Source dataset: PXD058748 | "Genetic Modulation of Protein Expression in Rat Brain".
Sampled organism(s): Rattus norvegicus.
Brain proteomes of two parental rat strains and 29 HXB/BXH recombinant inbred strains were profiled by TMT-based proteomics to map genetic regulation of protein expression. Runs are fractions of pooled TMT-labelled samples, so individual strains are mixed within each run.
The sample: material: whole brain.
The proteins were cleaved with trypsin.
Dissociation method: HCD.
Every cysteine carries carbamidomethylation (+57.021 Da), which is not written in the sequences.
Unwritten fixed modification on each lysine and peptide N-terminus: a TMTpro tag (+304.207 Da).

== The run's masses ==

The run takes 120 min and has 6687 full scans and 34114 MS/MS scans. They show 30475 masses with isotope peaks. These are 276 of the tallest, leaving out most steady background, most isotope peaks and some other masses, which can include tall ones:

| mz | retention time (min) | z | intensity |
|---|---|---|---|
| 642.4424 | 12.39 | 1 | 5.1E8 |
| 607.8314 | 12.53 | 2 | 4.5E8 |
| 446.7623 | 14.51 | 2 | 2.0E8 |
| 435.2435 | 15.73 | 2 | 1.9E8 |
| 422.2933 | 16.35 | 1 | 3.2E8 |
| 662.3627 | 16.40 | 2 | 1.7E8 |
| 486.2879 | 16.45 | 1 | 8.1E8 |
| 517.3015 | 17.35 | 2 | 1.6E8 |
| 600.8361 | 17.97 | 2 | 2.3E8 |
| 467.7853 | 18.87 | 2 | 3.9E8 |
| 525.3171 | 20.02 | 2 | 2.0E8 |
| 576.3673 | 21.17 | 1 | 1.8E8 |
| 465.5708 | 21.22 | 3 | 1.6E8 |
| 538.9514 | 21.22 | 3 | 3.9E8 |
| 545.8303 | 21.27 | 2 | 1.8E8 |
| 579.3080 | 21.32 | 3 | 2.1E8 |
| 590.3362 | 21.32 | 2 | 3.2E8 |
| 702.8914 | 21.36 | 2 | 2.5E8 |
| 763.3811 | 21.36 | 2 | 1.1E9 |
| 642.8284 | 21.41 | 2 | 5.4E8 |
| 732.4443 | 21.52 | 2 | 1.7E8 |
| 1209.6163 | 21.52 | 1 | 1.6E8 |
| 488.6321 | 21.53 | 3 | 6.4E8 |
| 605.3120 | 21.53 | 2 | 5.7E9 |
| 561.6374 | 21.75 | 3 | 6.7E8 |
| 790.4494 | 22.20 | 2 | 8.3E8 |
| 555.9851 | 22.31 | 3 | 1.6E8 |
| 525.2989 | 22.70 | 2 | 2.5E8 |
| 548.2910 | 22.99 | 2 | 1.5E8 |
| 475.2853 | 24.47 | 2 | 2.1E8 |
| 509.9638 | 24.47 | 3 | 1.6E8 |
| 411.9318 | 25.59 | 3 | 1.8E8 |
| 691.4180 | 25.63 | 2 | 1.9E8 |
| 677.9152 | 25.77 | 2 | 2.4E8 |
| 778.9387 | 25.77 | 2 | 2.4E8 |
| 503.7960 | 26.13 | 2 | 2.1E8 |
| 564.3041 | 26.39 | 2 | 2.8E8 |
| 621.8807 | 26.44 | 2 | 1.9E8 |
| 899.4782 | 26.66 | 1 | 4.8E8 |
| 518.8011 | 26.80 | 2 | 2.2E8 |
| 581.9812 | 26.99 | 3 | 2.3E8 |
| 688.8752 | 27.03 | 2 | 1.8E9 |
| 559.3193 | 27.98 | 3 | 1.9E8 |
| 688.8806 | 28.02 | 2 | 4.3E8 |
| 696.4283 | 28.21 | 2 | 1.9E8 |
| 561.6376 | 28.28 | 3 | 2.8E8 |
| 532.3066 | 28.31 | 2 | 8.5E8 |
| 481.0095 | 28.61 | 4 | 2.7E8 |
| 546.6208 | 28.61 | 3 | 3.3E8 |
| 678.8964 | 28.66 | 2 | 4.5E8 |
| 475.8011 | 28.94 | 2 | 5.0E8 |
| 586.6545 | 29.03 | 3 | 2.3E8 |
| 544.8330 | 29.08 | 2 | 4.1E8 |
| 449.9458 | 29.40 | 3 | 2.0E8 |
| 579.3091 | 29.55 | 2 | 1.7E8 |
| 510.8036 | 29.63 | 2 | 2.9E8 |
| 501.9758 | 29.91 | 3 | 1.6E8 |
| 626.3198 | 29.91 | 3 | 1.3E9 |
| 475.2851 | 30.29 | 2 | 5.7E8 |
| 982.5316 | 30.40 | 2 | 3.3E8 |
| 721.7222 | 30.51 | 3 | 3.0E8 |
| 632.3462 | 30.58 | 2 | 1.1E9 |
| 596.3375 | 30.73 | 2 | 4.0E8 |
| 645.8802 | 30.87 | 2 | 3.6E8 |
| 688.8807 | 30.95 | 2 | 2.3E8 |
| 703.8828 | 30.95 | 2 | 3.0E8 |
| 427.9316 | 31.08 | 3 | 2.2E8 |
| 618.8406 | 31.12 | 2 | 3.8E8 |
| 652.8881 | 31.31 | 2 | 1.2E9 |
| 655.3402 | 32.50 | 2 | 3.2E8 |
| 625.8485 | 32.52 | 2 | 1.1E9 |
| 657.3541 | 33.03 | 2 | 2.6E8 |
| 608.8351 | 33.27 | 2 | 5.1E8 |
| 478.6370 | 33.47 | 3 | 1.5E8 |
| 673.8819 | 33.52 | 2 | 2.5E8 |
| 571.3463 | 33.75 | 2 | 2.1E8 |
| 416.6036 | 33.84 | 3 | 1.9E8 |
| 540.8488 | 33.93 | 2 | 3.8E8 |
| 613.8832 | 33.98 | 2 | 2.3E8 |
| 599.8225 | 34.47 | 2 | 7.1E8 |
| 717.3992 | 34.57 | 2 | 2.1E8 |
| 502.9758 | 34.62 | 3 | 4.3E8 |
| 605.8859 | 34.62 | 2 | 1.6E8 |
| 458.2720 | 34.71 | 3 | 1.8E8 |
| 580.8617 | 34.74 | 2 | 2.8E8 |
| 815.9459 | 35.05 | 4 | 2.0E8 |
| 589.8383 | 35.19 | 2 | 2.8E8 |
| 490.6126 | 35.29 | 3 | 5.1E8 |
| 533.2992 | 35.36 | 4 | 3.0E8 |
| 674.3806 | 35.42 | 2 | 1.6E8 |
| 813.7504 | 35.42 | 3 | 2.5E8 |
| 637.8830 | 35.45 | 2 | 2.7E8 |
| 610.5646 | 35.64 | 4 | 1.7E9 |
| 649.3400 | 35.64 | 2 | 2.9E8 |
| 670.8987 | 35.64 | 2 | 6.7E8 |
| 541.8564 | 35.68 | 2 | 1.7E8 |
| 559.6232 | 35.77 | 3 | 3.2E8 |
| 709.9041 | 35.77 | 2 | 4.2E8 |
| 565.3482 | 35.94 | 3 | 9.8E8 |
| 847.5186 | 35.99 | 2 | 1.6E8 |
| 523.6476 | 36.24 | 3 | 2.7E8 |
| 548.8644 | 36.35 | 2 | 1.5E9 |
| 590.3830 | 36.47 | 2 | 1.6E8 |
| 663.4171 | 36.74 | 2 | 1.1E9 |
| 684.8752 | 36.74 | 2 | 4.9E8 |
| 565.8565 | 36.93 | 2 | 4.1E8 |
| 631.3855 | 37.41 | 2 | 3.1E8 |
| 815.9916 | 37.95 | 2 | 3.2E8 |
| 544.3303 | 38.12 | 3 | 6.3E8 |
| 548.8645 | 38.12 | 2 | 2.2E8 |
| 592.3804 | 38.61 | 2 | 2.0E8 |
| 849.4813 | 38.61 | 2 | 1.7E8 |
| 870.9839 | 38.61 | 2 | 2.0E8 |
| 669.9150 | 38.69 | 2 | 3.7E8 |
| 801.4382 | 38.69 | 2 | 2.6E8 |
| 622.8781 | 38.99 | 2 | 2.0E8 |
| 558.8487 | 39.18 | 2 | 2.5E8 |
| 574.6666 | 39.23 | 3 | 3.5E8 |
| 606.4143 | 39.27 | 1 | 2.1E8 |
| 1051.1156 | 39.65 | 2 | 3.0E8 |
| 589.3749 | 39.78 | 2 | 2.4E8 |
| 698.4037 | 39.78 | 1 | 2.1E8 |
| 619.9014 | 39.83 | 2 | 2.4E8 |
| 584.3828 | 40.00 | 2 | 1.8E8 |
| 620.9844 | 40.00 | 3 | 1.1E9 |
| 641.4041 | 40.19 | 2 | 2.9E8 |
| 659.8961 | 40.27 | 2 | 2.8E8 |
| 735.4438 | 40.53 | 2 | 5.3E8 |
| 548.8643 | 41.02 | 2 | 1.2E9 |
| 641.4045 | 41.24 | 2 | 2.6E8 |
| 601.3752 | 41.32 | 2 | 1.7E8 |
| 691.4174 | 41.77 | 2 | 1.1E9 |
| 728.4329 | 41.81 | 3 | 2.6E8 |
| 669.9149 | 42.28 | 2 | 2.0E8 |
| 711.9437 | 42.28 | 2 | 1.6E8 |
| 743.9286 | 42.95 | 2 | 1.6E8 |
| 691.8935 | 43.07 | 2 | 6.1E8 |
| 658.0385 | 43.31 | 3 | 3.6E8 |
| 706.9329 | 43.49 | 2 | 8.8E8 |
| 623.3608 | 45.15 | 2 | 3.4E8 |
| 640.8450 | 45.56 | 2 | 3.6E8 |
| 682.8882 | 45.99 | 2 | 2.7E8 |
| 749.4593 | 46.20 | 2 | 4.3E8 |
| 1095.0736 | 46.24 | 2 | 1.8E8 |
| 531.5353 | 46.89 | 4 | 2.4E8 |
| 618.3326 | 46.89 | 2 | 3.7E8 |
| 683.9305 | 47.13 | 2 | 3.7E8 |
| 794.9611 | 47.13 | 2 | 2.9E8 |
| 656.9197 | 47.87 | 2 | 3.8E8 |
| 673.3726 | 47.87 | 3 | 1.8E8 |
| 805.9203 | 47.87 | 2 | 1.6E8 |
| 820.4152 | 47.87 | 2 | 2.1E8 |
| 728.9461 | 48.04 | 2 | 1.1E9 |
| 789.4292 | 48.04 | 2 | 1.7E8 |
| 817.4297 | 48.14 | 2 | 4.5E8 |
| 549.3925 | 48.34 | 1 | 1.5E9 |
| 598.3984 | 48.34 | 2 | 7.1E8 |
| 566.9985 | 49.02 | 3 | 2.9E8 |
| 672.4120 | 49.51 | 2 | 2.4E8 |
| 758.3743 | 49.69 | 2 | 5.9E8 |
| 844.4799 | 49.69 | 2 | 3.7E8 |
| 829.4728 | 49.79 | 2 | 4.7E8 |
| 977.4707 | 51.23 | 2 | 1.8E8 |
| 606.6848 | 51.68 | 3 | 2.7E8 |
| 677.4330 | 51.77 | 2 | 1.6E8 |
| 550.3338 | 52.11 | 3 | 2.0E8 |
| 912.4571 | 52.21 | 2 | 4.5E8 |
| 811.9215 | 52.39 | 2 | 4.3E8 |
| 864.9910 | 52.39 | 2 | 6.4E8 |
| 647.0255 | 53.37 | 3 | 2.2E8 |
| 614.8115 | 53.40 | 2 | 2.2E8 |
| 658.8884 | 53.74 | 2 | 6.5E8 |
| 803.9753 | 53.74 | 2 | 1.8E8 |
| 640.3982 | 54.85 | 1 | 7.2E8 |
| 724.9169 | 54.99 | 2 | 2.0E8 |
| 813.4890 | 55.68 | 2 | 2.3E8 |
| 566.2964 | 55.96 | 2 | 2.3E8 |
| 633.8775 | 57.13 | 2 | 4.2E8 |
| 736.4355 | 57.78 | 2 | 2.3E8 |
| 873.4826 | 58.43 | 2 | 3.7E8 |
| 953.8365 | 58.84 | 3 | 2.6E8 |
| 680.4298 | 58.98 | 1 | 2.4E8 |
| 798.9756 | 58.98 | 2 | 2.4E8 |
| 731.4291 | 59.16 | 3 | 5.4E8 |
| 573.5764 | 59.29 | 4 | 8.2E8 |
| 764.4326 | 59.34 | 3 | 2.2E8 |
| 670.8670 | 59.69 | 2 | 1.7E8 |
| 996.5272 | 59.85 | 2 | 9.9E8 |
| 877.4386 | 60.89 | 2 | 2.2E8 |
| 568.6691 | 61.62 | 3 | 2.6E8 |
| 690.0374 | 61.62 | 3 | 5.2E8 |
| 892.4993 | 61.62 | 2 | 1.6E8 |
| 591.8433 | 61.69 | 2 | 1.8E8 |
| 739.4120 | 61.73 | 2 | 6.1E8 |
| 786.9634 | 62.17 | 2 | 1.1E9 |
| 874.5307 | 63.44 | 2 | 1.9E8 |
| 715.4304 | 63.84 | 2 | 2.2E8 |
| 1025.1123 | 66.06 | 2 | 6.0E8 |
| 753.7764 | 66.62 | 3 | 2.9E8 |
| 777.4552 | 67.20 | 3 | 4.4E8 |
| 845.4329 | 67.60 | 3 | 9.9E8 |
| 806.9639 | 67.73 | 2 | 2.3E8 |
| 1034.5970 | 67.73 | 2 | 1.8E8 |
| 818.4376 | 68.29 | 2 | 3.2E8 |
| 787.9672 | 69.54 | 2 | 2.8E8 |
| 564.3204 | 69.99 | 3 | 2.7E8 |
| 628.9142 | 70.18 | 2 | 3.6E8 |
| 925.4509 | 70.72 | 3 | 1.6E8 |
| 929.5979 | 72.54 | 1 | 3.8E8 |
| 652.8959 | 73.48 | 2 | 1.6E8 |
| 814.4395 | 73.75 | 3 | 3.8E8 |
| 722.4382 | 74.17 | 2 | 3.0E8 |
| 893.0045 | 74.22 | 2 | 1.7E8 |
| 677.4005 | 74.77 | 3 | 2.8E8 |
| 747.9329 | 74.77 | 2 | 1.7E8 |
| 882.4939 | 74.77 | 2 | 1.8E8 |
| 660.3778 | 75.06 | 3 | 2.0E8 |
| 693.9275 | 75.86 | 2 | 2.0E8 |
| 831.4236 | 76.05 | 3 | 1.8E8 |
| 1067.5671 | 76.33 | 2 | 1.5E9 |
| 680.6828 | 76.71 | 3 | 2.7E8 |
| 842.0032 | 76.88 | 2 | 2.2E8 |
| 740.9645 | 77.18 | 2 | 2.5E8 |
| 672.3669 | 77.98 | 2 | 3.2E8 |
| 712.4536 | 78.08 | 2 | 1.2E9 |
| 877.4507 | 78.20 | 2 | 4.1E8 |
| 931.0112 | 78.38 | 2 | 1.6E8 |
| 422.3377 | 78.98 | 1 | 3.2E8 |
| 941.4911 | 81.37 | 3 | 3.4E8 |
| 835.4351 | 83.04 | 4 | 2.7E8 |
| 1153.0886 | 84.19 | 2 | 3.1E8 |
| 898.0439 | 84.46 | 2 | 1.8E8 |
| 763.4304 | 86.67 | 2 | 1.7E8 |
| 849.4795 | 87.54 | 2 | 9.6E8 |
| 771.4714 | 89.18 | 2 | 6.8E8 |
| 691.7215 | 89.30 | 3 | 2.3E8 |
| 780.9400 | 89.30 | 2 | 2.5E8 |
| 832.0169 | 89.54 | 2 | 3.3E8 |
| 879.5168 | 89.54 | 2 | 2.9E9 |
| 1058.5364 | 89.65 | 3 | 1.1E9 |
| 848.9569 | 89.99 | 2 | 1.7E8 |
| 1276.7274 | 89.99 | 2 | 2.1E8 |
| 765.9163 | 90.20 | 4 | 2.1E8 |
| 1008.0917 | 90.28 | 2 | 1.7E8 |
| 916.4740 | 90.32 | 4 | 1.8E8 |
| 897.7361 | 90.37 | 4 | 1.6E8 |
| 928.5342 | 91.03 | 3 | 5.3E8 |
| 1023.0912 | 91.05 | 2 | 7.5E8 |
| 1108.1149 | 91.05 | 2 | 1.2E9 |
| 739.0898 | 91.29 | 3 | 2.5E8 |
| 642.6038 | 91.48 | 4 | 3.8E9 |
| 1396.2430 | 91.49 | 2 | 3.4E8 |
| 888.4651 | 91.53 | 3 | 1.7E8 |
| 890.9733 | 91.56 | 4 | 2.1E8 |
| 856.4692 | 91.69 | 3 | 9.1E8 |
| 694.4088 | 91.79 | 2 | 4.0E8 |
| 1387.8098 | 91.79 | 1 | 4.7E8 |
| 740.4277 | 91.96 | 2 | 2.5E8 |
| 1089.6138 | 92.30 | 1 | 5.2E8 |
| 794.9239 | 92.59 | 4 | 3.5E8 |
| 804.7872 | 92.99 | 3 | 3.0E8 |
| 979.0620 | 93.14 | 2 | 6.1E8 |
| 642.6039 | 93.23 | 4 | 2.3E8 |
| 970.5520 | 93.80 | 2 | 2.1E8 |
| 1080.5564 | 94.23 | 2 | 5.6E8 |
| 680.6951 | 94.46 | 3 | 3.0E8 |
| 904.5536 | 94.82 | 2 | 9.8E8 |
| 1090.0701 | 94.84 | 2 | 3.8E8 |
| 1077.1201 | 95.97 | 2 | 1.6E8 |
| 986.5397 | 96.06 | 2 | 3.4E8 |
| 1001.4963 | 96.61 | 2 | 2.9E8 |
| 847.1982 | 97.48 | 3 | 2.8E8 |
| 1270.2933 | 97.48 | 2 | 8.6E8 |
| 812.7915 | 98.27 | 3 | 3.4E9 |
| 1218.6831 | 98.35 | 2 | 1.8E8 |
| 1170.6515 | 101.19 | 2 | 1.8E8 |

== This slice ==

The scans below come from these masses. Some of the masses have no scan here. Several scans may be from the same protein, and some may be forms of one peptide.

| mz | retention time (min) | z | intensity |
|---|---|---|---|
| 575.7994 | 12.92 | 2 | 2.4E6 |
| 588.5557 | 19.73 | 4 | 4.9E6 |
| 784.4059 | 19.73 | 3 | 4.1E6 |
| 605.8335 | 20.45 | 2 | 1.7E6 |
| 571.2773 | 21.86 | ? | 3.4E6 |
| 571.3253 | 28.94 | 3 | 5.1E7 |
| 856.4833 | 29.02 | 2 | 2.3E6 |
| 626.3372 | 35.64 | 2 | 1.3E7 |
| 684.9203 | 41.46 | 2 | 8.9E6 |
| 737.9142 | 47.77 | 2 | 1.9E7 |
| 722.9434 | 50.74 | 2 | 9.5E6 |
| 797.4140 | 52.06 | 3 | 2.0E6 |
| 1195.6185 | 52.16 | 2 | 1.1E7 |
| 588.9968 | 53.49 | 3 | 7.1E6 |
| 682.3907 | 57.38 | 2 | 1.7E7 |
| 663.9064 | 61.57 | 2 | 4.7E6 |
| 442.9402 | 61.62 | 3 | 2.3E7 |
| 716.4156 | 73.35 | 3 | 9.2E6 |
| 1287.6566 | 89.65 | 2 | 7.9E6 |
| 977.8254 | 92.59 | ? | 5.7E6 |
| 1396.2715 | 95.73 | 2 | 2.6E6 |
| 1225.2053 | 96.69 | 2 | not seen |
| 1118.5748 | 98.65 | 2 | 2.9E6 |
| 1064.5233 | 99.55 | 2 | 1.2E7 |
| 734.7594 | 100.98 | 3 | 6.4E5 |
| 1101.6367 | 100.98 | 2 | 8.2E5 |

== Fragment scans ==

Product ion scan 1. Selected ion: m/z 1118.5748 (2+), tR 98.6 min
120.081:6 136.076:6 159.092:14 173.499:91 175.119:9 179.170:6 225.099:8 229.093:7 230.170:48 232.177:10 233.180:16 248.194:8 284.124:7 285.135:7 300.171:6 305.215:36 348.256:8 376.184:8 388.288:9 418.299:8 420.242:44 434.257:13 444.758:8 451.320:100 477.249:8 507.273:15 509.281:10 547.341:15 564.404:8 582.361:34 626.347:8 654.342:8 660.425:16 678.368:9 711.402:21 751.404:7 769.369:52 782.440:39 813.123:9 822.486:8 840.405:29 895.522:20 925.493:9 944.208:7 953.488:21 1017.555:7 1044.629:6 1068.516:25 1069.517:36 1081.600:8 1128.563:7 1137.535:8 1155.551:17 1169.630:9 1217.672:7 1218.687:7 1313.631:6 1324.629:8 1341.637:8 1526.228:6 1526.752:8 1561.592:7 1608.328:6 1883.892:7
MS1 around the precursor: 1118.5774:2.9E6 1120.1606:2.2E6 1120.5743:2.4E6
What each peak is: 120.08: Imm-F; 159.09: Imm-W; 300.17: internal WL; 305.22: tag ion; 420.24: b1; 451.32: y1; 507.27: b2; 582.36: y2; 626.35: a3; 654.34: b3; 711.40: y3; 769.37: b4; 782.44: y4; 840.41: b5; 895.52: y5; 925.49: a6; 953.49: b6; 1068.52: b7; 1081.60: y6; 1137.54: b8-H2O; 1155.55: b8; 1313.63: a9; 1341.64: b9
Sequence: DSFDALDSWLAEMK
ID confidence: almost certain, 99%
From: DnaJ homolog subfamily C member 27 (Dnajc27, Q6IML7)

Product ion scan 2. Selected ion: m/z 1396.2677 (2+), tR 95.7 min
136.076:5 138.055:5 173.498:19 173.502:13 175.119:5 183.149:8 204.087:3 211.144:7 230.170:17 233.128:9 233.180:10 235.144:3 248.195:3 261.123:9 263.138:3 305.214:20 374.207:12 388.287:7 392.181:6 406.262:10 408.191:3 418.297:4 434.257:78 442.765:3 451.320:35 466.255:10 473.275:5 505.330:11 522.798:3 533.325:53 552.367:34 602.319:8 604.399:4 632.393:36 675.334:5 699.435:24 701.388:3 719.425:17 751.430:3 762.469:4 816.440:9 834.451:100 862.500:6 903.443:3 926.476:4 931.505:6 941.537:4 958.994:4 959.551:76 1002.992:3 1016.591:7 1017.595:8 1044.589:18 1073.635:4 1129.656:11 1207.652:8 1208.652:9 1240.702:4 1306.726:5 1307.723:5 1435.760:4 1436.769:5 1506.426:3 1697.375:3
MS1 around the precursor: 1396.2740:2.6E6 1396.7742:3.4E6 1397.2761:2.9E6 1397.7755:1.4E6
What each peak is: 136.08: Imm-Y; 183.15: internal PI-CO; 211.14: internal PI; 233.13: internal PY-CO; 235.14: internal YV-CO; 261.12: internal PY; 263.14: internal YV; 305.21: tag ion; 374.21: internal PIY; 392.18: internal YVE; 406.26: a1; 408.19: internal PYF; 434.26: b1; 451.32: y1; 473.28: internal PIYV; 505.33: a2; 533.33: b2; 552.37: y2; 602.32: internal PIYVE; 604.40: a3; 632.39: b3; 699.44: y3; 701.39: internal PIYVEV; 719.43: b4; 816.44: b5-H2O; 834.45: b5; 862.50: y4; 931.51: b6; 941.54: y5-H2O; 959.55: y5; 1016.59: a7; 1017.60: a7 13C; 1044.59: b7; 1129.66: y7; 1207.65: b8; 1208.65: b8 13C; 1306.73: b9; 1307.72: b9 13C; 1435.76: b10; 1436.77: b10 13C
Sequence: EVVSDPIYVEVQGLPYFTK
ID confidence: almost certain, 99%
From: Tyrosine-protein kinase Mer (Mertk, P57097)

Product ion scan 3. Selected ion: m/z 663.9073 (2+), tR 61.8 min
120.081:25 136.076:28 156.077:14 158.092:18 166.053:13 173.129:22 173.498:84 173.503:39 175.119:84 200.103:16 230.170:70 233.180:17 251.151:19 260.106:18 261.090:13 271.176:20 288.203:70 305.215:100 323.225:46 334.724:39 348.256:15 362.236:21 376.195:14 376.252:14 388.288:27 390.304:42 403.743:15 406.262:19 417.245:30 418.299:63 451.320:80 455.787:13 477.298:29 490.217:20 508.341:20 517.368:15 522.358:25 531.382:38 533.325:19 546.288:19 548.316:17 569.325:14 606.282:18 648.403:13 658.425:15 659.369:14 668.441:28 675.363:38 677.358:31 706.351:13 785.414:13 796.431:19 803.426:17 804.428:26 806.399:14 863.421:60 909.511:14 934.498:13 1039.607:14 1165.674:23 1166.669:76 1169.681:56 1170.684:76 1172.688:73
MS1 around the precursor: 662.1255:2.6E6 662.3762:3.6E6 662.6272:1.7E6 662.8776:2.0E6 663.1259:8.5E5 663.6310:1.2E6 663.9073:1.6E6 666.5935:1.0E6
What each peak is: 158.09: y1-NH3; 175.12: y1; 271.18: y2-NH3; 288.20: y2; 305.22: tag ion; 390.30: a1; 417.25: y3; 418.30: b1; 455.79: b5^2; 531.38: b2; 546.29: y4; 659.37: y5; 668.44: b3; 796.43: y6; 909.51: y7; 1039.61: b6
Sequence: LLHIEELR
ID confidence: almost certain, 99%
From: RNA transcription, translation and transport factor protein (Rtraf, Q6QI16)

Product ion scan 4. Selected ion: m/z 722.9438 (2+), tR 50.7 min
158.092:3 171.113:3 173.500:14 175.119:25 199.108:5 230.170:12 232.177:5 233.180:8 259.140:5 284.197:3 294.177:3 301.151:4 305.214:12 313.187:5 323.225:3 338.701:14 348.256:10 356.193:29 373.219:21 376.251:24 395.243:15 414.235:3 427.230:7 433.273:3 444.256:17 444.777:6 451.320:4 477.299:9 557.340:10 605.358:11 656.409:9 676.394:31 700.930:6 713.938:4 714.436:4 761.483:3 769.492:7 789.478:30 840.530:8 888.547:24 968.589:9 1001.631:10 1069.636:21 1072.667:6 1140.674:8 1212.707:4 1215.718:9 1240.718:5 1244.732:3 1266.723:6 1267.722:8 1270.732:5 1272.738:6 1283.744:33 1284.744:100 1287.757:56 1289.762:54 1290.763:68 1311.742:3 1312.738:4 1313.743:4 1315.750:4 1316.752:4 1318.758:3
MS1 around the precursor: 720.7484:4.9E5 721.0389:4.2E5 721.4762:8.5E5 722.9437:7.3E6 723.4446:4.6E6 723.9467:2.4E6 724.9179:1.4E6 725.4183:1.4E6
What each peak is: 158.09: y1-NH3; 175.12: y1; 259.14: y2-NH3; 284.20: internal ALV; 301.15: internal TQA; 305.21: tag ion; 313.19: internal QAL; 348.26: a1; 356.19: y3-NH3; 373.22: y3; 376.25: b1; 414.24: internal TQAL; 427.23: y4-NH3; 444.26: y4; 477.30: b2; 557.34: y5; 605.36: b3; 656.41: y6; 676.39: b4; 713.94: precursor-H2O^2; 714.44: precursor-NH3^2; 761.48: a5; 769.49: y7; 789.48: b5; 840.53: y8; 888.55: b6; 968.59: y9; 1001.63: b7; 1069.64: y10; 1072.67: b8
Sequence: ATQALVLAPTR
ID confidence: almost certain, 99%
From: a variant or close relative of Eukaryotic initiation factor 4A-II (Eif4a2, Q5RKI1)

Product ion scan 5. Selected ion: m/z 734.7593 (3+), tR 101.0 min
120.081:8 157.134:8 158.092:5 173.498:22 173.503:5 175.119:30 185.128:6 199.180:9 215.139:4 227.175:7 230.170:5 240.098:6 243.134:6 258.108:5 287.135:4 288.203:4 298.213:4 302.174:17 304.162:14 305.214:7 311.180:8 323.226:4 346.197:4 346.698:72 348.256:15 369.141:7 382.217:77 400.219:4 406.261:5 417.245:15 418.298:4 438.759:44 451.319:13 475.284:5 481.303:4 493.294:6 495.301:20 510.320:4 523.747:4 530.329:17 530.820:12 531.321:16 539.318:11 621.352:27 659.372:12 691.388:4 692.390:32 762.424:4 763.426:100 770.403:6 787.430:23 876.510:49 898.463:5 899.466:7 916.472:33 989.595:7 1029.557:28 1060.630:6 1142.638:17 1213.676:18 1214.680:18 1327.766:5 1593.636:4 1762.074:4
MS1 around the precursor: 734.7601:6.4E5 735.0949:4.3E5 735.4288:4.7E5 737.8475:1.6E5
What each peak is: 157.13: internal AL-CO; 158.09: y1-NH3; 175.12: y1; 185.13: internal AL; 199.18: internal LL-CO; 215.14: internal LE-CO; 227.18: internal LL; 240.10: internal EQ-H2O; 243.13: internal LE; 258.11: internal EQ; 287.14: y2-NH3; 298.21: internal ALL; 304.16: y2; 305.21: tag ion; 400.22: y3-NH3; 406.26: b1; 417.25: y3; 475.28: b2-H2O; 493.29: b2; 530.33: y4; 621.35: b3; 659.37: y5; 692.39: b4; 763.43: b5; 770.40: y6-NH3; 787.43: y6; 876.51: b6; 898.46: y7-H2O; 916.47: y7; 989.60: b7; 1029.56: y8; 1060.63: b8; 1142.64: y9; 1213.68: y10; 1214.68: y10 13C
Sequence: TSQAALLALLEQELIER
ID confidence: almost certain, 99%
From: Serine/threonine-protein phosphatase 4 regulatory subunit 1 (Ppp4r1, Q8VI02)

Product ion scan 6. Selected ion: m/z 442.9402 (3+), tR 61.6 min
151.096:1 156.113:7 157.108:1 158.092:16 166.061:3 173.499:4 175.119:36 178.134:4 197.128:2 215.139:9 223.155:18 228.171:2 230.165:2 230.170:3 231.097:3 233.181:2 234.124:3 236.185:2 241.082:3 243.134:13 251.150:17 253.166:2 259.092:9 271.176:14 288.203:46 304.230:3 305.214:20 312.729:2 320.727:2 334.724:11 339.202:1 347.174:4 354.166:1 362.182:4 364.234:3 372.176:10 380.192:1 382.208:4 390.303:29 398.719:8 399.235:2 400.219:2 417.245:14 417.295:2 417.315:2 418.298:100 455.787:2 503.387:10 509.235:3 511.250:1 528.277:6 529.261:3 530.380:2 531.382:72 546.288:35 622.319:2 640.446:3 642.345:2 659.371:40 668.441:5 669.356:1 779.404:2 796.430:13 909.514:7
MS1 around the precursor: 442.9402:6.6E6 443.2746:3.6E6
Same neutral mass as scan 3, in a different charge state and at about the same time. Shared peaks include scan 3's b5^2, y1, y2, y3, y4, y5, y6 and y7.
What each peak is: 157.11: y1-H2O; 158.09: y1-NH3; 175.12: y1; 215.14: internal IE-CO; 223.16: internal LH-CO; 231.10: internal EE-CO; 241.08: internal EE-H2O; 243.13: internal IE; 251.15: internal LH; 259.09: internal EE; 271.18: y2-NH3; 288.20: y2; 305.21: tag ion; 334.72: b3^2; 354.17: internal IEE-H2O; 362.18: internal HIE-H2O; 364.23: internal LHI; 372.18: internal IEE; 380.19: internal HIE; 390.30: a1; 398.72: y6^2; 399.24: y3-H2O; 400.22: y3-NH3; 417.25: y3; 418.30: b1; 455.79: b5^2; 503.39: a2; 509.24: internal HIEE; 528.28: y4-H2O; 529.26: y4-NH3; 531.38: b2; 546.29: y4; 640.45: a3; 642.35: y5-NH3; 659.37: y5; 668.44: b3; 779.40: y6-NH3; 796.43: y6; 909.51: y7
Sequence: LLHIEELR
ID confidence: almost certain, 99%
From: RNA transcription, translation and transport factor protein (Rtraf, Q6QI16)

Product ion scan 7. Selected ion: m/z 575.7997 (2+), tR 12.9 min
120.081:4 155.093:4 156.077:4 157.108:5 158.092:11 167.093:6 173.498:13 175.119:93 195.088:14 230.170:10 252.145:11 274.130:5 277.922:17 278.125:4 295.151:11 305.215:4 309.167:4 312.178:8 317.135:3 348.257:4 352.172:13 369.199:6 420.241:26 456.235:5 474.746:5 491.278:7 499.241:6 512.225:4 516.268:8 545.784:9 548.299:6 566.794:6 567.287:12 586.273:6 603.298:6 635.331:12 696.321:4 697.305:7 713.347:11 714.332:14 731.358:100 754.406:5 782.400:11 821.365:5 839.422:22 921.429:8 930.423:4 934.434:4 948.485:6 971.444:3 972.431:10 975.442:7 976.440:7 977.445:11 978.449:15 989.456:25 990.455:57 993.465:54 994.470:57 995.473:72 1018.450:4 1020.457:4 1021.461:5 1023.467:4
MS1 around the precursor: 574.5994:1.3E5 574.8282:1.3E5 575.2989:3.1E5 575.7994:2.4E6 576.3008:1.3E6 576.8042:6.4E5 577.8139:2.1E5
What each peak is: 120.08: Imm-F; 157.11: y1-H2O; 158.09: y1-NH3; 167.09: internal GH-CO; 175.12: y1; 195.09: internal GH; 295.15: y2-NH3; 305.22: tag ion; 312.18: y2; 352.17: y3-NH3; 369.20: y3; 420.24: b1; 499.24: y4-NH3; 516.27: y4; 548.30: b2; 566.79: precursor-H2O^2; 567.29: precursor-NH3^2; 586.27: y5-NH3; 603.30: y5; 635.33: b3; 713.35: y6-H2O; 714.33: y6-NH3; 731.36: y6; 754.41: a4; 782.40: b4; 839.42: b5
Sequence: DQSFGHR
ID confidence: almost certain, 99%
From: Splicing factor, arginine/serine-rich 14 (Predicted) (Sugp2, A6KA71)

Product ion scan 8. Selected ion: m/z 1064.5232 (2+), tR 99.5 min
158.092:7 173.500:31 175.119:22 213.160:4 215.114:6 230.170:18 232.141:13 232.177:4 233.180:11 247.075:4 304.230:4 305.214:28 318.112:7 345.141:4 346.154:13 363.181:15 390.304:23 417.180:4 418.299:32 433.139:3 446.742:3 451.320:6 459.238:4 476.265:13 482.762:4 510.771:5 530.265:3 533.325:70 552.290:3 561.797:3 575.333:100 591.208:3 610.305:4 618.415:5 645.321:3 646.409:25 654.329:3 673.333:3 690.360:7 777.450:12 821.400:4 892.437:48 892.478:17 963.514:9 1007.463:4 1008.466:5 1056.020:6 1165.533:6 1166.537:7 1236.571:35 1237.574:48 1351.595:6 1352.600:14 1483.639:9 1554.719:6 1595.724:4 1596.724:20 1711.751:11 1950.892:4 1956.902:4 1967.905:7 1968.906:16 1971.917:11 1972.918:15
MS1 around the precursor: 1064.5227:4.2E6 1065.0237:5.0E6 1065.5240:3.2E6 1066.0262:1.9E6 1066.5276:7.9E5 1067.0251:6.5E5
What each peak is: 158.09: y1-NH3; 175.12: y1; 213.16: internal VL; 215.11: y2-NH3; 232.14: y2; 247.08: internal MD; 305.21: tag ion; 318.11: internal MDA; 345.14: internal DAGT; 346.15: y3-NH3; 363.18: y3; 390.30: a1; 417.18: internal AMDV; 418.30: b1; 433.14: internal DAMD; 459.24: y4-NH3; 476.27: y4; 533.33: b2; 575.33: y5; 618.42: a3; 646.41: b3; 673.33: y6-NH3; 690.36: y6; 777.45: b4; 821.40: y7; 892.44: y8; 892.48: b5; 963.51: b6; 1007.46: y9; 1008.47: y9 13C; 1056.02: precursor-NH3^2; 1165.53: y11; 1166.54: y11 13C; 1236.57: y12; 1237.57: y12 13C; 1351.60: y13; 1595.72: y15
Sequence: LDLMDAGTDAMDVLMGR
ID confidence: almost certain, 99%
From: Dynamin-1-like protein (Dnm1l, O35303)

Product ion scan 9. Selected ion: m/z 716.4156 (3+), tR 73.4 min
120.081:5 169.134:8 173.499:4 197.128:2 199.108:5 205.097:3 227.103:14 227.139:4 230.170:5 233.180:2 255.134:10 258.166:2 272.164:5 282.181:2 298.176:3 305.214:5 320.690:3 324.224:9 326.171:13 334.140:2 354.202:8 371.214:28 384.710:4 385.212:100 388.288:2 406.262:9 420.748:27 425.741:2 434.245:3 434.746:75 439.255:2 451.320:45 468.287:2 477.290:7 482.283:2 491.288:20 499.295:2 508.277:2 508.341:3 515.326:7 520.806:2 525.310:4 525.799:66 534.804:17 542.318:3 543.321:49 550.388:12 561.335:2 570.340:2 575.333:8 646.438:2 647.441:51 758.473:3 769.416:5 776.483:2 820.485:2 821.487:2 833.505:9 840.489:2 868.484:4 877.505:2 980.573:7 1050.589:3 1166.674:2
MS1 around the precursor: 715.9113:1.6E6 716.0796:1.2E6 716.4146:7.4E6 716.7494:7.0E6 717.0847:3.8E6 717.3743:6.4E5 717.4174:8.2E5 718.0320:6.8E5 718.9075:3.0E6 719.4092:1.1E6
What each peak is: 120.08: Imm-F; 169.13: internal PV-CO; 197.13: internal PV; 199.11: internal PE-CO; 205.10: internal FG; 227.10: internal PE; 272.16: b2^2; 305.21: tag ion; 320.69: b3^2; 324.22: y3^2; 326.17: internal PEV; 334.14: internal FGE; 385.21: b4^2; 406.26: b1; 425.74: b5-H2O^2; 434.75: b5^2; 439.26: internal PEVI; 451.32: y1; 482.28: b6-H2O^2; 491.29: b6^2; 515.33: a2; 525.31: b2-H2O; 525.80: b7-H2O^2; 534.80: b7^2; 543.32: b2; 550.39: y2; 575.33: b8-H2O^2; 647.44: y3; 758.47: y4-H2O; 769.42: b4; 776.48: y4; 833.51: y5; 840.49: a5; 868.48: b5; 980.57: y6; 1050.59: b7-H2O; 1166.67: y8
Sequence: THPEVISVFGEPVK
ID confidence: almost certain, 99%
From: Mitochondrial import inner membrane translocase subunit Tim21 (Timm21, Q5U2X7)

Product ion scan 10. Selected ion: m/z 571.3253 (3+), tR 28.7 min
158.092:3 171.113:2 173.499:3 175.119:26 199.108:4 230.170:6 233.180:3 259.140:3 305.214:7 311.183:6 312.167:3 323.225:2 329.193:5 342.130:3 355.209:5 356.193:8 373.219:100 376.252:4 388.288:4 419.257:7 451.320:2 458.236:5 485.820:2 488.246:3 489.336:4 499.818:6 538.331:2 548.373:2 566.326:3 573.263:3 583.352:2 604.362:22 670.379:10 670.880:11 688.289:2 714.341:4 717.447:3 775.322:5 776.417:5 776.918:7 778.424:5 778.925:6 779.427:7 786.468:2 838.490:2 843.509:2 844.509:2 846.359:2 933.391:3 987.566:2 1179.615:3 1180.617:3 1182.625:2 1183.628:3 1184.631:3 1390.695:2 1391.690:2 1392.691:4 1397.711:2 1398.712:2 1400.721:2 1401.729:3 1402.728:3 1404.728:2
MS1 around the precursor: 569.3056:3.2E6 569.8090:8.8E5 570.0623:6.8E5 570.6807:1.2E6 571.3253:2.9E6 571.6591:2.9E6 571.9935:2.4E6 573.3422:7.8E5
What each peak is: 158.09: y1-NH3; 171.11: internal PT-CO; 175.12: y1; 199.11: internal PT; 259.14: y2-NH3; 305.21: tag ion; 342.13: internal PED; 355.21: y3-H2O; 356.19: y3-NH3; 373.22: y3; 419.26: b1; 488.25: y4; 499.82: b3^2; 538.33: a2; 566.33: b2; 670.38: b6^2; 670.88: b6^2 13C; 714.34: y6
Sequence: NFKPEDPTR
ID confidence: almost certain, 98%
From: Dynamin-3 (Dnm3, Q08877)

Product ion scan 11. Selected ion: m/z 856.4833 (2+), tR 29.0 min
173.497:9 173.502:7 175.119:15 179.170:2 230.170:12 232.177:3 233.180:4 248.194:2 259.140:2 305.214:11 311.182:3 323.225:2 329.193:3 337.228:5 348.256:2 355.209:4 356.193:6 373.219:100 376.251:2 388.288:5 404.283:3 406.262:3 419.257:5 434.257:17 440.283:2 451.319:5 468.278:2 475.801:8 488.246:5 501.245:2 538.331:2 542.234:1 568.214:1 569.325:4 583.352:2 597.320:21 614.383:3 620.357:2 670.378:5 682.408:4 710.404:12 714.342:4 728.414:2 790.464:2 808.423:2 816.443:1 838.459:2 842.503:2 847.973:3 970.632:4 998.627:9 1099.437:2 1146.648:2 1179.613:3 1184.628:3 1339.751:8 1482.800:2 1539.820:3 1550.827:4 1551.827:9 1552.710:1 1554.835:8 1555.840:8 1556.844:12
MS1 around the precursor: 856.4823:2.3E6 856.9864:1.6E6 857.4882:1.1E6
The same neutral mass as scan 10, at another charge and at about the same time. Recurring here: scan 10's b1, b6^2, y1, y3, y4 and y6.
What each peak is: 175.12: y1; 259.14: y2-NH3; 305.21: tag ion; 355.21: y3-H2O; 356.19: y3-NH3; 373.22: y3; 419.26: b1; 488.25: y4; 538.33: a2; 670.38: b6^2; 714.34: y6; 847.97: precursor-NH3^2; 970.63: a3; 998.63: b3; 1146.65: y7; 1339.75: b6
Sequence: NFKPEDPTR
ID confidence: almost certain, 98%
From: Dynamin-3 (Dnm3, Q08877)

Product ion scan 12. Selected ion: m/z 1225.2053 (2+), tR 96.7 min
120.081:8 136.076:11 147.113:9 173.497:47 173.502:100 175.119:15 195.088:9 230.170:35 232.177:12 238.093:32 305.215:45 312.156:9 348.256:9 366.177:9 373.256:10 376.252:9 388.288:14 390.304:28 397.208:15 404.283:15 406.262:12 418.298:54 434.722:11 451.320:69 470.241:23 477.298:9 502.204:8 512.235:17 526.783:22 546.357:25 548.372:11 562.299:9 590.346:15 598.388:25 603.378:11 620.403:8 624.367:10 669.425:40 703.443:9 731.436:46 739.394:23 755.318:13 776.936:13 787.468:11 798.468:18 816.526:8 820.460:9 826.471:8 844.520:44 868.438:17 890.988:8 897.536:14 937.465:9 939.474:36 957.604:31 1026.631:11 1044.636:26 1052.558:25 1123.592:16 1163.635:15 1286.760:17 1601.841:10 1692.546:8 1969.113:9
What each peak is: 120.08: Imm-F; 305.22: tag ion; 366.18: internal HEV; 390.30: a1; 418.30: b1; 451.32: y1; 546.36: b2; 598.39: y2; 603.38: b3; 669.43: y3; 703.44: a4; 731.44: b4; 776.94: b11^2; 798.47: y4; 816.53: a5; 826.47: b12^2; 844.52: b5; 890.99: b13^2; 897.54: y5; 957.60: b6; 1026.63: b7-H2O; 1044.64: b7; 1163.64: y7; 1286.76: b9
Sequence: LQGQLLSIEHEVEAFK
ID confidence: almost certain, 99%
From: Dynamin-3 (Dnm3, Q08877)

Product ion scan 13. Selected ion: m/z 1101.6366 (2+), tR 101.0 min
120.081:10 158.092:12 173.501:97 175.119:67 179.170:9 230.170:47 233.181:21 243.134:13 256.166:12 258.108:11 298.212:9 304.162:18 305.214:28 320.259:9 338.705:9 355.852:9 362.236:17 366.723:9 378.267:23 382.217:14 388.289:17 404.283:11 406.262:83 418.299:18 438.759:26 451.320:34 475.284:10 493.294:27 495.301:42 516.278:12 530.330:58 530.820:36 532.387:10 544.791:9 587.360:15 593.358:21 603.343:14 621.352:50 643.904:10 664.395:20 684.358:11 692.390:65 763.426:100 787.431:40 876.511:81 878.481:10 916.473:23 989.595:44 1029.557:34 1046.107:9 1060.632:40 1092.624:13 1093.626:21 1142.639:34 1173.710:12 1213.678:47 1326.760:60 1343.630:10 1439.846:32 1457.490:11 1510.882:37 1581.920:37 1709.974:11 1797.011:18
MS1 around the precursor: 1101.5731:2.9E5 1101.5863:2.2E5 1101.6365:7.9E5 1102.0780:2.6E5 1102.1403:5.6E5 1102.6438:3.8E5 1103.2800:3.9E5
Same neutral mass as scan 5, in a different charge state and at about the same time. The peaks in common include scan 5's y1, y2, y4, y6, y7, y8, y9 and y10.
What each peak is: 158.09: y1-NH3; 175.12: y1; 243.13: internal LE; 256.17: internal AAL; 258.11: internal EQ; 298.21: internal ALL; 304.16: y2; 305.21: tag ion; 378.27: a1; 406.26: b1; 475.28: b2-H2O; 493.29: b2; 530.33: y4; 593.36: a3; 603.34: b3-H2O; 621.35: b3; 664.40: a4; 692.39: b4; 763.43: b5; 787.43: y6; 876.51: b6; 916.47: y7; 989.60: b7; 1029.56: y8; 1060.63: b8; 1092.62: precursor-H2O^2; 1142.64: y9; 1173.71: b9; 1213.68: y10; 1326.76: y11; 1439.85: y12; 1510.88: y13; 1581.92: y14; 1709.97: y15; 1797.01: y16
Sequence: TSQAALLALLEQELIER
ID confidence: almost certain, 99%
From: Serine/threonine-protein phosphatase 4 regulatory subunit 1 (Ppp4r1, Q8VI02)

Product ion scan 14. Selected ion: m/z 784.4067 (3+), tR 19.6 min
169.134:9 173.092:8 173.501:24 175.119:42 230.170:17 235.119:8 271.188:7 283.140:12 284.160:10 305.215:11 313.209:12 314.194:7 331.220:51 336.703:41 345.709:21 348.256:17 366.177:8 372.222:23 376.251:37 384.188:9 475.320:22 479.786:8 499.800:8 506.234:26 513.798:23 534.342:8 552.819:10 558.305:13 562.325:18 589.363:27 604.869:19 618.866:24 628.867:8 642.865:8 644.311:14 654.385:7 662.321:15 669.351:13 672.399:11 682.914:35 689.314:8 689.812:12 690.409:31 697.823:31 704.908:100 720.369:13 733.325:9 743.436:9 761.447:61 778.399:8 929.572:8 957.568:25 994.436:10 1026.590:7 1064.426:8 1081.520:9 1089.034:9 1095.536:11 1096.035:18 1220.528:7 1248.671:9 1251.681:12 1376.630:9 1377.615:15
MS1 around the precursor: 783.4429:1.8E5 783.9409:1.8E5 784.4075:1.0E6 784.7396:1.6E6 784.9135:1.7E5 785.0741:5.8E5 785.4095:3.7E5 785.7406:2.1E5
What each peak is: 173.09: internal TA; 175.12: y1; 235.12: internal PH; 283.14: internal PGQ; 305.22: tag ion; 313.21: y2-H2O; 314.19: y2-NH3; 331.22: y2; 348.26: a1; 376.25: b1; 384.19: internal NTAP; 475.32: b2; 506.23: y8^2; 589.36: b3; 644.31: y5-H2O; 662.32: y5; 672.40: b4-H2O; 689.31: y12-NH3^2; 689.81: y12-NH3^2 13C; 690.41: b4; 697.82: y12^2; 743.44: b5-H2O; 761.45: b5; 778.40: precursor-H2O^3; 929.57: a7; 957.57: b7; 994.44: y8-NH3; 1376.63: y12-H2O; 1377.62: y12-NH3
Sequence: AVNTAPVPGQTPHDESDRR
ID confidence: almost certain, 99%
From: Synaptotagmin-7 (Syt7, Q62747)

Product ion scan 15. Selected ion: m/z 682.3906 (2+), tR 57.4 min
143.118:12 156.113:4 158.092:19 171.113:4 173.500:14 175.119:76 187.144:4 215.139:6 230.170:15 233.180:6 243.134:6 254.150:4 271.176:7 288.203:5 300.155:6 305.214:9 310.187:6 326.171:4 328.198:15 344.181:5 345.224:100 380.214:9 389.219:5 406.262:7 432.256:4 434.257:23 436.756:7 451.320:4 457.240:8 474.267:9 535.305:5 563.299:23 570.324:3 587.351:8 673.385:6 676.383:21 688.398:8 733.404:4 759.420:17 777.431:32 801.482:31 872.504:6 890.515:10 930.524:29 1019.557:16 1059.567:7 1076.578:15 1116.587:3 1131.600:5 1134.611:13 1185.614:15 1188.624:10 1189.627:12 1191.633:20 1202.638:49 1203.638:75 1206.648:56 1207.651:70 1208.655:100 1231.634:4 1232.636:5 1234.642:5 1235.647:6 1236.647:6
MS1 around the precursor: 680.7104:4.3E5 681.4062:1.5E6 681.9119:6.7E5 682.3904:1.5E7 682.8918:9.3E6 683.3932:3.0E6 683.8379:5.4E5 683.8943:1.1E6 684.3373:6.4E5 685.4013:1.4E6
What each peak is: 143.12: internal GI-CO; 158.09: y1-NH3; 171.11: internal GI; 175.12: y1; 187.14: internal LT-CO; 215.14: internal LT; 243.13: internal EL; 271.18: y2-NH3; 288.20: y2; 300.16: internal LEG; 305.21: tag ion; 326.17: internal ELT-H2O; 328.20: y3-NH3; 344.18: internal ELT; 345.22: y3; 406.26: a1; 434.26: b1; 457.24: y4-NH3; 474.27: y4; 535.31: a2; 563.30: b2; 570.32: y5-NH3; 587.35: y5; 673.39: precursor-H2O^2; 676.38: b3; 688.40: y6; 759.42: b4-H2O; 777.43: b4; 801.48: y7; 872.50: b5-H2O; 890.52: b5; 930.52: y8; 1019.56: b6; 1076.58: b7
Sequence: EELTLEGIR
ID confidence: almost certain, 99%
From: a variant or close relative of Eukaryotic initiation factor 4A-II (Eif4a2, Q5RKI1)

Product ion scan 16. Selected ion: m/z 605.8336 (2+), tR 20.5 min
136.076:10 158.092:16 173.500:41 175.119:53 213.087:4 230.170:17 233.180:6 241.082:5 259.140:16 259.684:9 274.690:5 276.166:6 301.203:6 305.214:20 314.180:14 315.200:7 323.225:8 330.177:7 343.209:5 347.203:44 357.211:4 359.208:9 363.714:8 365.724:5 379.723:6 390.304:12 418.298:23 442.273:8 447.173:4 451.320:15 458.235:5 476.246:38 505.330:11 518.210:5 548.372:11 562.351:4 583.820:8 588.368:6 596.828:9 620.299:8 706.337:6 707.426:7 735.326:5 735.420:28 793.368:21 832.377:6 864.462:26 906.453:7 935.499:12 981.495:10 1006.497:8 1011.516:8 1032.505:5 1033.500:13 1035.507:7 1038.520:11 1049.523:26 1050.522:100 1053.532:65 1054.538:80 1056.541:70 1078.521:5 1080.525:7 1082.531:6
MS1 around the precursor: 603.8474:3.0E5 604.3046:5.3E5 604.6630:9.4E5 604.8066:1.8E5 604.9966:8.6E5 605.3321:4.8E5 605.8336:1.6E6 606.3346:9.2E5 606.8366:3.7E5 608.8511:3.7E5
What each peak is: 158.09: y1-NH3; 175.12: y1; 259.14: y2-NH3; 276.17: y2; 305.21: tag ion; 330.18: y3-NH3; 347.20: y3; 390.30: a1; 418.30: b1; 447.17: internal STEE; 458.24: y4-H2O; 476.25: y4; 505.33: b2; 588.37: b3-H2O; 596.83: precursor-H2O^2; 706.34: y6; 707.43: a4; 735.42: b4; 793.37: y7; 864.46: b5; 935.50: b6
Sequence: LSTEEATR
ID confidence: almost certain, 99%
From: Regulator of G-protein signaling 8 (Rgs8, P49804)

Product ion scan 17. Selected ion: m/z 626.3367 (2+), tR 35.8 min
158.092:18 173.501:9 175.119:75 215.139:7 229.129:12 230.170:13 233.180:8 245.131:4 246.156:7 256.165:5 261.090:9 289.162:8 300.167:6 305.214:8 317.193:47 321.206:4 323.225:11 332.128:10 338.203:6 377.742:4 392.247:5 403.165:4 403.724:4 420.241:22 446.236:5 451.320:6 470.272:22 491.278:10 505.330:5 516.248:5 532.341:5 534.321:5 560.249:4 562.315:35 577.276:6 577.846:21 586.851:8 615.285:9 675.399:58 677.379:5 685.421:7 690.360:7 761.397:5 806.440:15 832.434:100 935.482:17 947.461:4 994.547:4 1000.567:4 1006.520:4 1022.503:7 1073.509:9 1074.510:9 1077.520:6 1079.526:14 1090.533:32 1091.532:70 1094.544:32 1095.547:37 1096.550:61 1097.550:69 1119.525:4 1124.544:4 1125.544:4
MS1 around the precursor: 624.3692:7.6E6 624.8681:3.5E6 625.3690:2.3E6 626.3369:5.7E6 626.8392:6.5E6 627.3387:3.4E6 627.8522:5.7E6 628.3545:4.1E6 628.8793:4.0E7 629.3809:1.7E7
What each peak is: 158.09: y1-NH3; 175.12: y1; 229.13: y2-NH3; 245.13: internal LM; 246.16: y2; 256.17: internal AAL; 261.09: internal ME; 300.17: y3-NH3; 305.21: tag ion; 317.19: y3; 332.13: internal MEA; 392.25: a1; 403.17: internal MEAA; 420.24: b1; 446.24: y4; 491.28: b2; 534.32: a3; 560.25: y5-NH3; 562.32: b3; 577.28: y5; 675.40: b4; 690.36: y6; 761.40: y7; 806.44: b5; 832.43: y8; 935.48: b6; 1006.52: b7
Sequence: DAALMEAAR
ID confidence: almost certain, 99%
From: Mitochondrial disaggregase (Clpb, Q9WTT2)

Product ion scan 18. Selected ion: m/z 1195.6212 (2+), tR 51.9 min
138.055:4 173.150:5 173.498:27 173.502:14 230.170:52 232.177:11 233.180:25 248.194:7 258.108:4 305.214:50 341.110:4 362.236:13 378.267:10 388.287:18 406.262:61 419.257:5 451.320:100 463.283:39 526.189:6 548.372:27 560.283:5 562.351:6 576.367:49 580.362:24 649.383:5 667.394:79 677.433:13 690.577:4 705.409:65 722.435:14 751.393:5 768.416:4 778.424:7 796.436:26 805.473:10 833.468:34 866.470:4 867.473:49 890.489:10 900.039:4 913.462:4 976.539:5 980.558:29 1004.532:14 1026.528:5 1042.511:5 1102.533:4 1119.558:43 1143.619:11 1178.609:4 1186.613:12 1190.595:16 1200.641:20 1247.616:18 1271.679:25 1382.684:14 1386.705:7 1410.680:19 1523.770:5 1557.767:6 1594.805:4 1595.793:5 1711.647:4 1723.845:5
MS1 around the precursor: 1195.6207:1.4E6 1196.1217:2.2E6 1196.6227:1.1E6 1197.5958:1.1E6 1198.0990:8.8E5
What each peak is: 258.11: internal EQ; 305.21: tag ion; 378.27: a1; 406.26: b1; 451.32: y1; 463.28: b2; 548.37: a3; 562.35: y2-H2O; 576.37: b3; 580.36: y2; 649.38: y3-H2O; 667.39: y3; 705.41: b4; 778.42: y4-H2O; 796.44: y4; 805.47: a5; 833.47: b5; 867.47: y5; 890.49: b6; 976.54: a7; 980.56: y6; 1004.53: b7; 1102.53: b8-NH3; 1119.56: b8; 1143.62: y7; 1186.61: precursor-H2O^2; 1190.60: b9; 1200.64: y8; 1247.62: b10; 1271.68: y9; 1382.68: a11; 1386.71: y10; 1410.68: b11; 1523.77: b12; 1557.77: y12; 1594.81: b13; 1723.85: b14
Sequence: TGLEQGNDAGYLAESEK
ID confidence: almost certain, 99%
From: Trifunctional enzyme subunit alpha, mitochondrial (Hadha, Q64428)

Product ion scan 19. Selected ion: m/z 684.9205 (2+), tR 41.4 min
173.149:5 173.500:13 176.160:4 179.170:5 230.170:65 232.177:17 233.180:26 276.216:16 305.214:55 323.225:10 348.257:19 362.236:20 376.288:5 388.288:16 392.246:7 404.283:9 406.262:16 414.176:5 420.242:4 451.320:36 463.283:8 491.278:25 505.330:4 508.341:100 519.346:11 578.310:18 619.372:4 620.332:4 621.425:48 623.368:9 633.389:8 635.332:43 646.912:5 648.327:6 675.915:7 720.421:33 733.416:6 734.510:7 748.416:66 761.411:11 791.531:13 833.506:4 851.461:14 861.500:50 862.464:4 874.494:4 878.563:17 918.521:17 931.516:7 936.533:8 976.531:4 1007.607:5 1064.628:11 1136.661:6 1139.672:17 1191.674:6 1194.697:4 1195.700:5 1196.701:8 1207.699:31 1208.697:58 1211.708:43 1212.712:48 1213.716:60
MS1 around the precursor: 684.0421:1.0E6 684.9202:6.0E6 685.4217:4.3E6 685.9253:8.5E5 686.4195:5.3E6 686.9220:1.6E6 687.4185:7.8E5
What each peak is: 305.21: tag ion; 362.24: b1; 451.32: y1; 463.28: a2; 491.28: b2; 508.34: y2; 578.31: b3; 621.43: y3; 635.33: b4; 675.92: precursor-H2O^2; 720.42: a5; 734.51: y4; 748.42: b5; 791.53: y5; 833.51: a6; 861.50: b6; 878.56: y6; 918.52: b7; 1007.61: y7
Sequence: GESGILGK
ID confidence: almost certain, 99%
From: U4/U6 small nuclear ribonucleoprotein Prp4 (Prpf4, D4A7J8)

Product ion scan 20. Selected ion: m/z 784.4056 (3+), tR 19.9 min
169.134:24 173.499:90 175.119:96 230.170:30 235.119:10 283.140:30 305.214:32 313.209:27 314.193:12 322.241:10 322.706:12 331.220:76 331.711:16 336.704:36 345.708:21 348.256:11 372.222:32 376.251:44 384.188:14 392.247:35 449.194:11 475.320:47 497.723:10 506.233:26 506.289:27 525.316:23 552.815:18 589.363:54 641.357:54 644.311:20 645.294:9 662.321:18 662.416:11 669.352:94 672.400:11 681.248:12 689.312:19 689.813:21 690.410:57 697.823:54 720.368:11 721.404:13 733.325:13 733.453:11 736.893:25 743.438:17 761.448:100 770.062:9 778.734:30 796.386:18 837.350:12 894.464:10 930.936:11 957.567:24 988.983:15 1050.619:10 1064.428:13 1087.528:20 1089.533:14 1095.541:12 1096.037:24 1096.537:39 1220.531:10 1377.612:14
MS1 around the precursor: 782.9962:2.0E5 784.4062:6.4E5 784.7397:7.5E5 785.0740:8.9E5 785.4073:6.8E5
The same precursor as scan 14 and at about the same time. Shared peaks include scan 14's b4, b5, b7, y1, y2, y5, y8^2 and y12^2.
What each peak is: 175.12: y1; 235.12: internal PH; 283.14: internal PGQ; 305.21: tag ion; 313.21: y2-H2O; 314.19: y2-NH3; 331.22: y2; 348.26: a1; 376.25: b1; 384.19: internal NTAP; 449.19: y7-NH3^2; 475.32: b2; 497.72: y8-NH3^2; 506.23: y8^2; 589.36: b3; 644.31: y5-H2O; 645.29: y5-NH3; 662.32: y5; 662.42: a4; 672.40: b4-H2O; 681.25: internal PHDESD; 689.31: y12-NH3^2; 689.81: y12-NH3^2 13C; 690.41: b4; 697.82: y12^2; 733.45: a5; 743.44: b5-H2O; 761.45: b5; 778.73: precursor-NH3^3; 957.57: b7; 1377.61: y12-NH3
Sequence: AVNTAPVPGQTPHDESDRR
ID confidence: almost certain, 99%
From: Synaptotagmin-7 (Syt7, Q62747)

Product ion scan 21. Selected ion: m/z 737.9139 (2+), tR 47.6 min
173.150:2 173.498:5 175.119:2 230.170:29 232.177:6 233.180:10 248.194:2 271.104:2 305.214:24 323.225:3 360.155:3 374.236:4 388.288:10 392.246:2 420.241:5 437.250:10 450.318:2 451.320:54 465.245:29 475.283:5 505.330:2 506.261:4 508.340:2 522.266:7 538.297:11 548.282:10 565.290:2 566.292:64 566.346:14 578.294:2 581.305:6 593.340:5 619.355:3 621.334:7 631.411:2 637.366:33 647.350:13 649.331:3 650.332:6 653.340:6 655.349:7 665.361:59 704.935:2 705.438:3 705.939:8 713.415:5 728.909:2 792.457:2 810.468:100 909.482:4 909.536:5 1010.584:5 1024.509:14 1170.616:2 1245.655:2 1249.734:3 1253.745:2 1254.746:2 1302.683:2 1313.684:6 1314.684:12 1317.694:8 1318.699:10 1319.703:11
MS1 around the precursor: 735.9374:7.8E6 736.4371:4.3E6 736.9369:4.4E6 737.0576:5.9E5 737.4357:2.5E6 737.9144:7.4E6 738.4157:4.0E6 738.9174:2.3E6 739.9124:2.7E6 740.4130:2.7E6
What each peak is: 305.21: tag ion; 360.16: internal PFD; 437.25: a1; 451.32: y1; 465.25: b1; 538.30: a2; 548.28: b2-H2O; 566.29: b2; 566.35: y2; 637.37: a3; 647.35: b3-H2O; 665.36: b3; 713.42: y3; 728.91: precursor-H2O^2; 792.46: y4-H2O; 810.47: y4; 909.48: b5; 909.54: y5; 1010.58: y6; 1024.51: b6
Sequence: CTVPFDK
ID confidence: almost certain, 99%
From: SRA stem-loop-interacting RNA-binding protein, mitochondrial (Slirp, D4A4W6)

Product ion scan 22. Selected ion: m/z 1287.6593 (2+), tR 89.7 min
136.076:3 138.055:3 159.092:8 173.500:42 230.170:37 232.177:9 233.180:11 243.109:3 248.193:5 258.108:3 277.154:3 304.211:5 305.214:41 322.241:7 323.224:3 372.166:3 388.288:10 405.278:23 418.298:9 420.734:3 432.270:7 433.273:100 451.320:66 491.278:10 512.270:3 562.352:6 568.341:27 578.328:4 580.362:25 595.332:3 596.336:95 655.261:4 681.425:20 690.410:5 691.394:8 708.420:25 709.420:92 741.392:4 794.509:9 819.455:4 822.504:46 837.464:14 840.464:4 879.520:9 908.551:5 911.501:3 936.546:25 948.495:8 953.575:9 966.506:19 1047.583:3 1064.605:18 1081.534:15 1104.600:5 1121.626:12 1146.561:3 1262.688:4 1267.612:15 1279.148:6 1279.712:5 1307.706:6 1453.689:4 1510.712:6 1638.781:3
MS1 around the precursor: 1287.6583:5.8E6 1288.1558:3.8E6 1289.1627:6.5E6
What each peak is: 136.08: Imm-Y; 159.09: Imm-W; 243.11: internal NQ; 258.11: internal EQ; 277.15: internal YL; 305.21: tag ion; 372.17: internal QGW; 405.28: a1; 433.27: b1; 451.32: y1; 562.35: y2-H2O; 568.34: a2; 578.33: b2-H2O; 580.36: y2; 596.34: b2; 681.43: a3; 690.41: y3-H2O; 691.39: y3-NH3; 708.42: y3; 709.42: b3; 794.51: a4; 819.46: y4-H2O; 822.50: b4; 837.46: y4; 908.55: a5; 936.55: b5; 948.50: y5-H2O; 966.51: y5; 1047.58: b6-NH3; 1064.61: b6; 1081.53: y6; 1104.60: b7-NH3; 1121.63: b7; 1267.61: y7; 1279.15: precursor-NH3^2; 1279.71: a8; 1307.71: b8; 1453.69: y8; 1510.71: y9; 1638.78: y10
Sequence: QYLLNQGWWDEEQEK
ID confidence: almost certain, 99%
From: 2-oxoisovalerate dehydrogenase subunit alpha, mitochondrial (Bckdha, P11960)

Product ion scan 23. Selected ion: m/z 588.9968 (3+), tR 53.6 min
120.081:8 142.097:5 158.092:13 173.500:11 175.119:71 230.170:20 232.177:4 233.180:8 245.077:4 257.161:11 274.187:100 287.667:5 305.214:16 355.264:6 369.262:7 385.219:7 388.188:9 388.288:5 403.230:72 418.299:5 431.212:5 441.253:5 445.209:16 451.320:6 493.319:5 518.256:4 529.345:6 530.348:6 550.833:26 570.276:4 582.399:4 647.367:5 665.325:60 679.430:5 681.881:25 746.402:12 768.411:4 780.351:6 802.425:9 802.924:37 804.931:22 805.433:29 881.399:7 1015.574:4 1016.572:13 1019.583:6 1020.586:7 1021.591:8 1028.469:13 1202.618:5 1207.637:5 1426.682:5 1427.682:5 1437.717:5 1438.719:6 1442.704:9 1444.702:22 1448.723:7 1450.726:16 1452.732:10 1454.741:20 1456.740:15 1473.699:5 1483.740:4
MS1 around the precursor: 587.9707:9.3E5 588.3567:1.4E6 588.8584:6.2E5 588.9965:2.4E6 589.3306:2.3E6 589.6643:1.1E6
What each peak is: 120.08: Imm-F; 158.09: y1-NH3; 175.12: y1; 245.08: internal DE; 257.16: y2-NH3; 274.19: y2; 305.21: tag ion; 369.26: b1^2; 385.22: y3-H2O; 403.23: y3; 493.32: b3^2; 518.26: y4; 550.83: b4^2; 665.33: y5; 681.88: b6^2; 746.40: b7^2; 780.35: y6; 881.40: y7; 1028.47: y8
Sequence: KFTDFDEVR
ID confidence: almost certain, 99%
From: Dynamin-3 (Dnm3, Q08877) (or a close relative)

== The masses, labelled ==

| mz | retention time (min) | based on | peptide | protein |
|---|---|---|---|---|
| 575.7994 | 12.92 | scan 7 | DQSFGHR | Sugp2 |
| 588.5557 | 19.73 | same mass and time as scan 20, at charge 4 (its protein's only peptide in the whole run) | AVNTAPVPGQTPHDESDRR | Syt7 (rests on one peptide) |
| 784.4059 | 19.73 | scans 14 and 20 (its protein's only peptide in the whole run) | AVNTAPVPGQTPHDESDRR | Syt7 (rests on one peptide) |
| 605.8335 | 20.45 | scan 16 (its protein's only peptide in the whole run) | LSTEEATR | Rgs8 (rests on one peptide) |
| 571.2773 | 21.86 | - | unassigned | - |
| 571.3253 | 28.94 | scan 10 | NFKPEDPTR | Dnm3 |
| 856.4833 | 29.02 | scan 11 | NFKPEDPTR | Dnm3 |
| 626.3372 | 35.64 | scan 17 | DAALMEAAR | Clpb |
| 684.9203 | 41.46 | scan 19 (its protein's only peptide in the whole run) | GESGILGK | Prpf4 (rests on one peptide) |
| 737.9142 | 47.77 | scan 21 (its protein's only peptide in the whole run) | CTVPFDK | Slirp (rests on one peptide) |
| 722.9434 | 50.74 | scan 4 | ATQALVLAPTR | a variant or close relative of Eif4a2 |
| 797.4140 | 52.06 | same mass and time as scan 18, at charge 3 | TGLEQGNDAGYLAESEK | Hadha |
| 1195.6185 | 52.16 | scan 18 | TGLEQGNDAGYLAESEK | Hadha |
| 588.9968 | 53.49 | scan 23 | KFTDFDEVR | Dnm3 (or a close relative) |
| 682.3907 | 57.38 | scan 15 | EELTLEGIR | a variant or close relative of Eif4a2 |
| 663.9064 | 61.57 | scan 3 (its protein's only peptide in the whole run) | LLHIEELR | Rtraf (rests on one peptide) |
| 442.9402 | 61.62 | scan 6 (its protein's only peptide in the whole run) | LLHIEELR | Rtraf (rests on one peptide) |
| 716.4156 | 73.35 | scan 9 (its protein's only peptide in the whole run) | THPEVISVFGEPVK | Timm21 (rests on one peptide) |
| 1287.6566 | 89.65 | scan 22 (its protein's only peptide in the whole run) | QYLLNQGWWDEEQEK | Bckdha (rests on one peptide) |
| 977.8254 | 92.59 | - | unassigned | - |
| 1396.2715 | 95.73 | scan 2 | EVVSDPIYVEVQGLPYFTK | Mertk |
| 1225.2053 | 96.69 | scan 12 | LQGQLLSIEHEVEAFK | Dnm3 |
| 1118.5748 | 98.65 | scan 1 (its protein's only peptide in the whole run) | DSFDALDSWLAEMK | Dnajc27 (rests on one peptide) |
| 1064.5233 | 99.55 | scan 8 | LDLMDAGTDAMDVLMGR | Dnm1l |
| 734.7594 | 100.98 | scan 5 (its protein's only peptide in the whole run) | TSQAALLALLEQELIER | Ppp4r1 (rests on one peptide) |
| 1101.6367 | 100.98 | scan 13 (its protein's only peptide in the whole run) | TSQAALLALLEQELIER | Ppp4r1 (rests on one peptide) |

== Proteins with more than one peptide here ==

- Scans 4 and 15: 2 peptides of Eukaryotic initiation factor 4A-II (Eif4a2, Q5RKI1) or of its close relatives.
- Scans 10, 11, 12 and 23: 3 peptides of Dynamin-3 (Dnm3, Q08877). These scans cover residues 90-98 and 300-324 of its 869 residues. 1 of the peptides could also come from a close relative.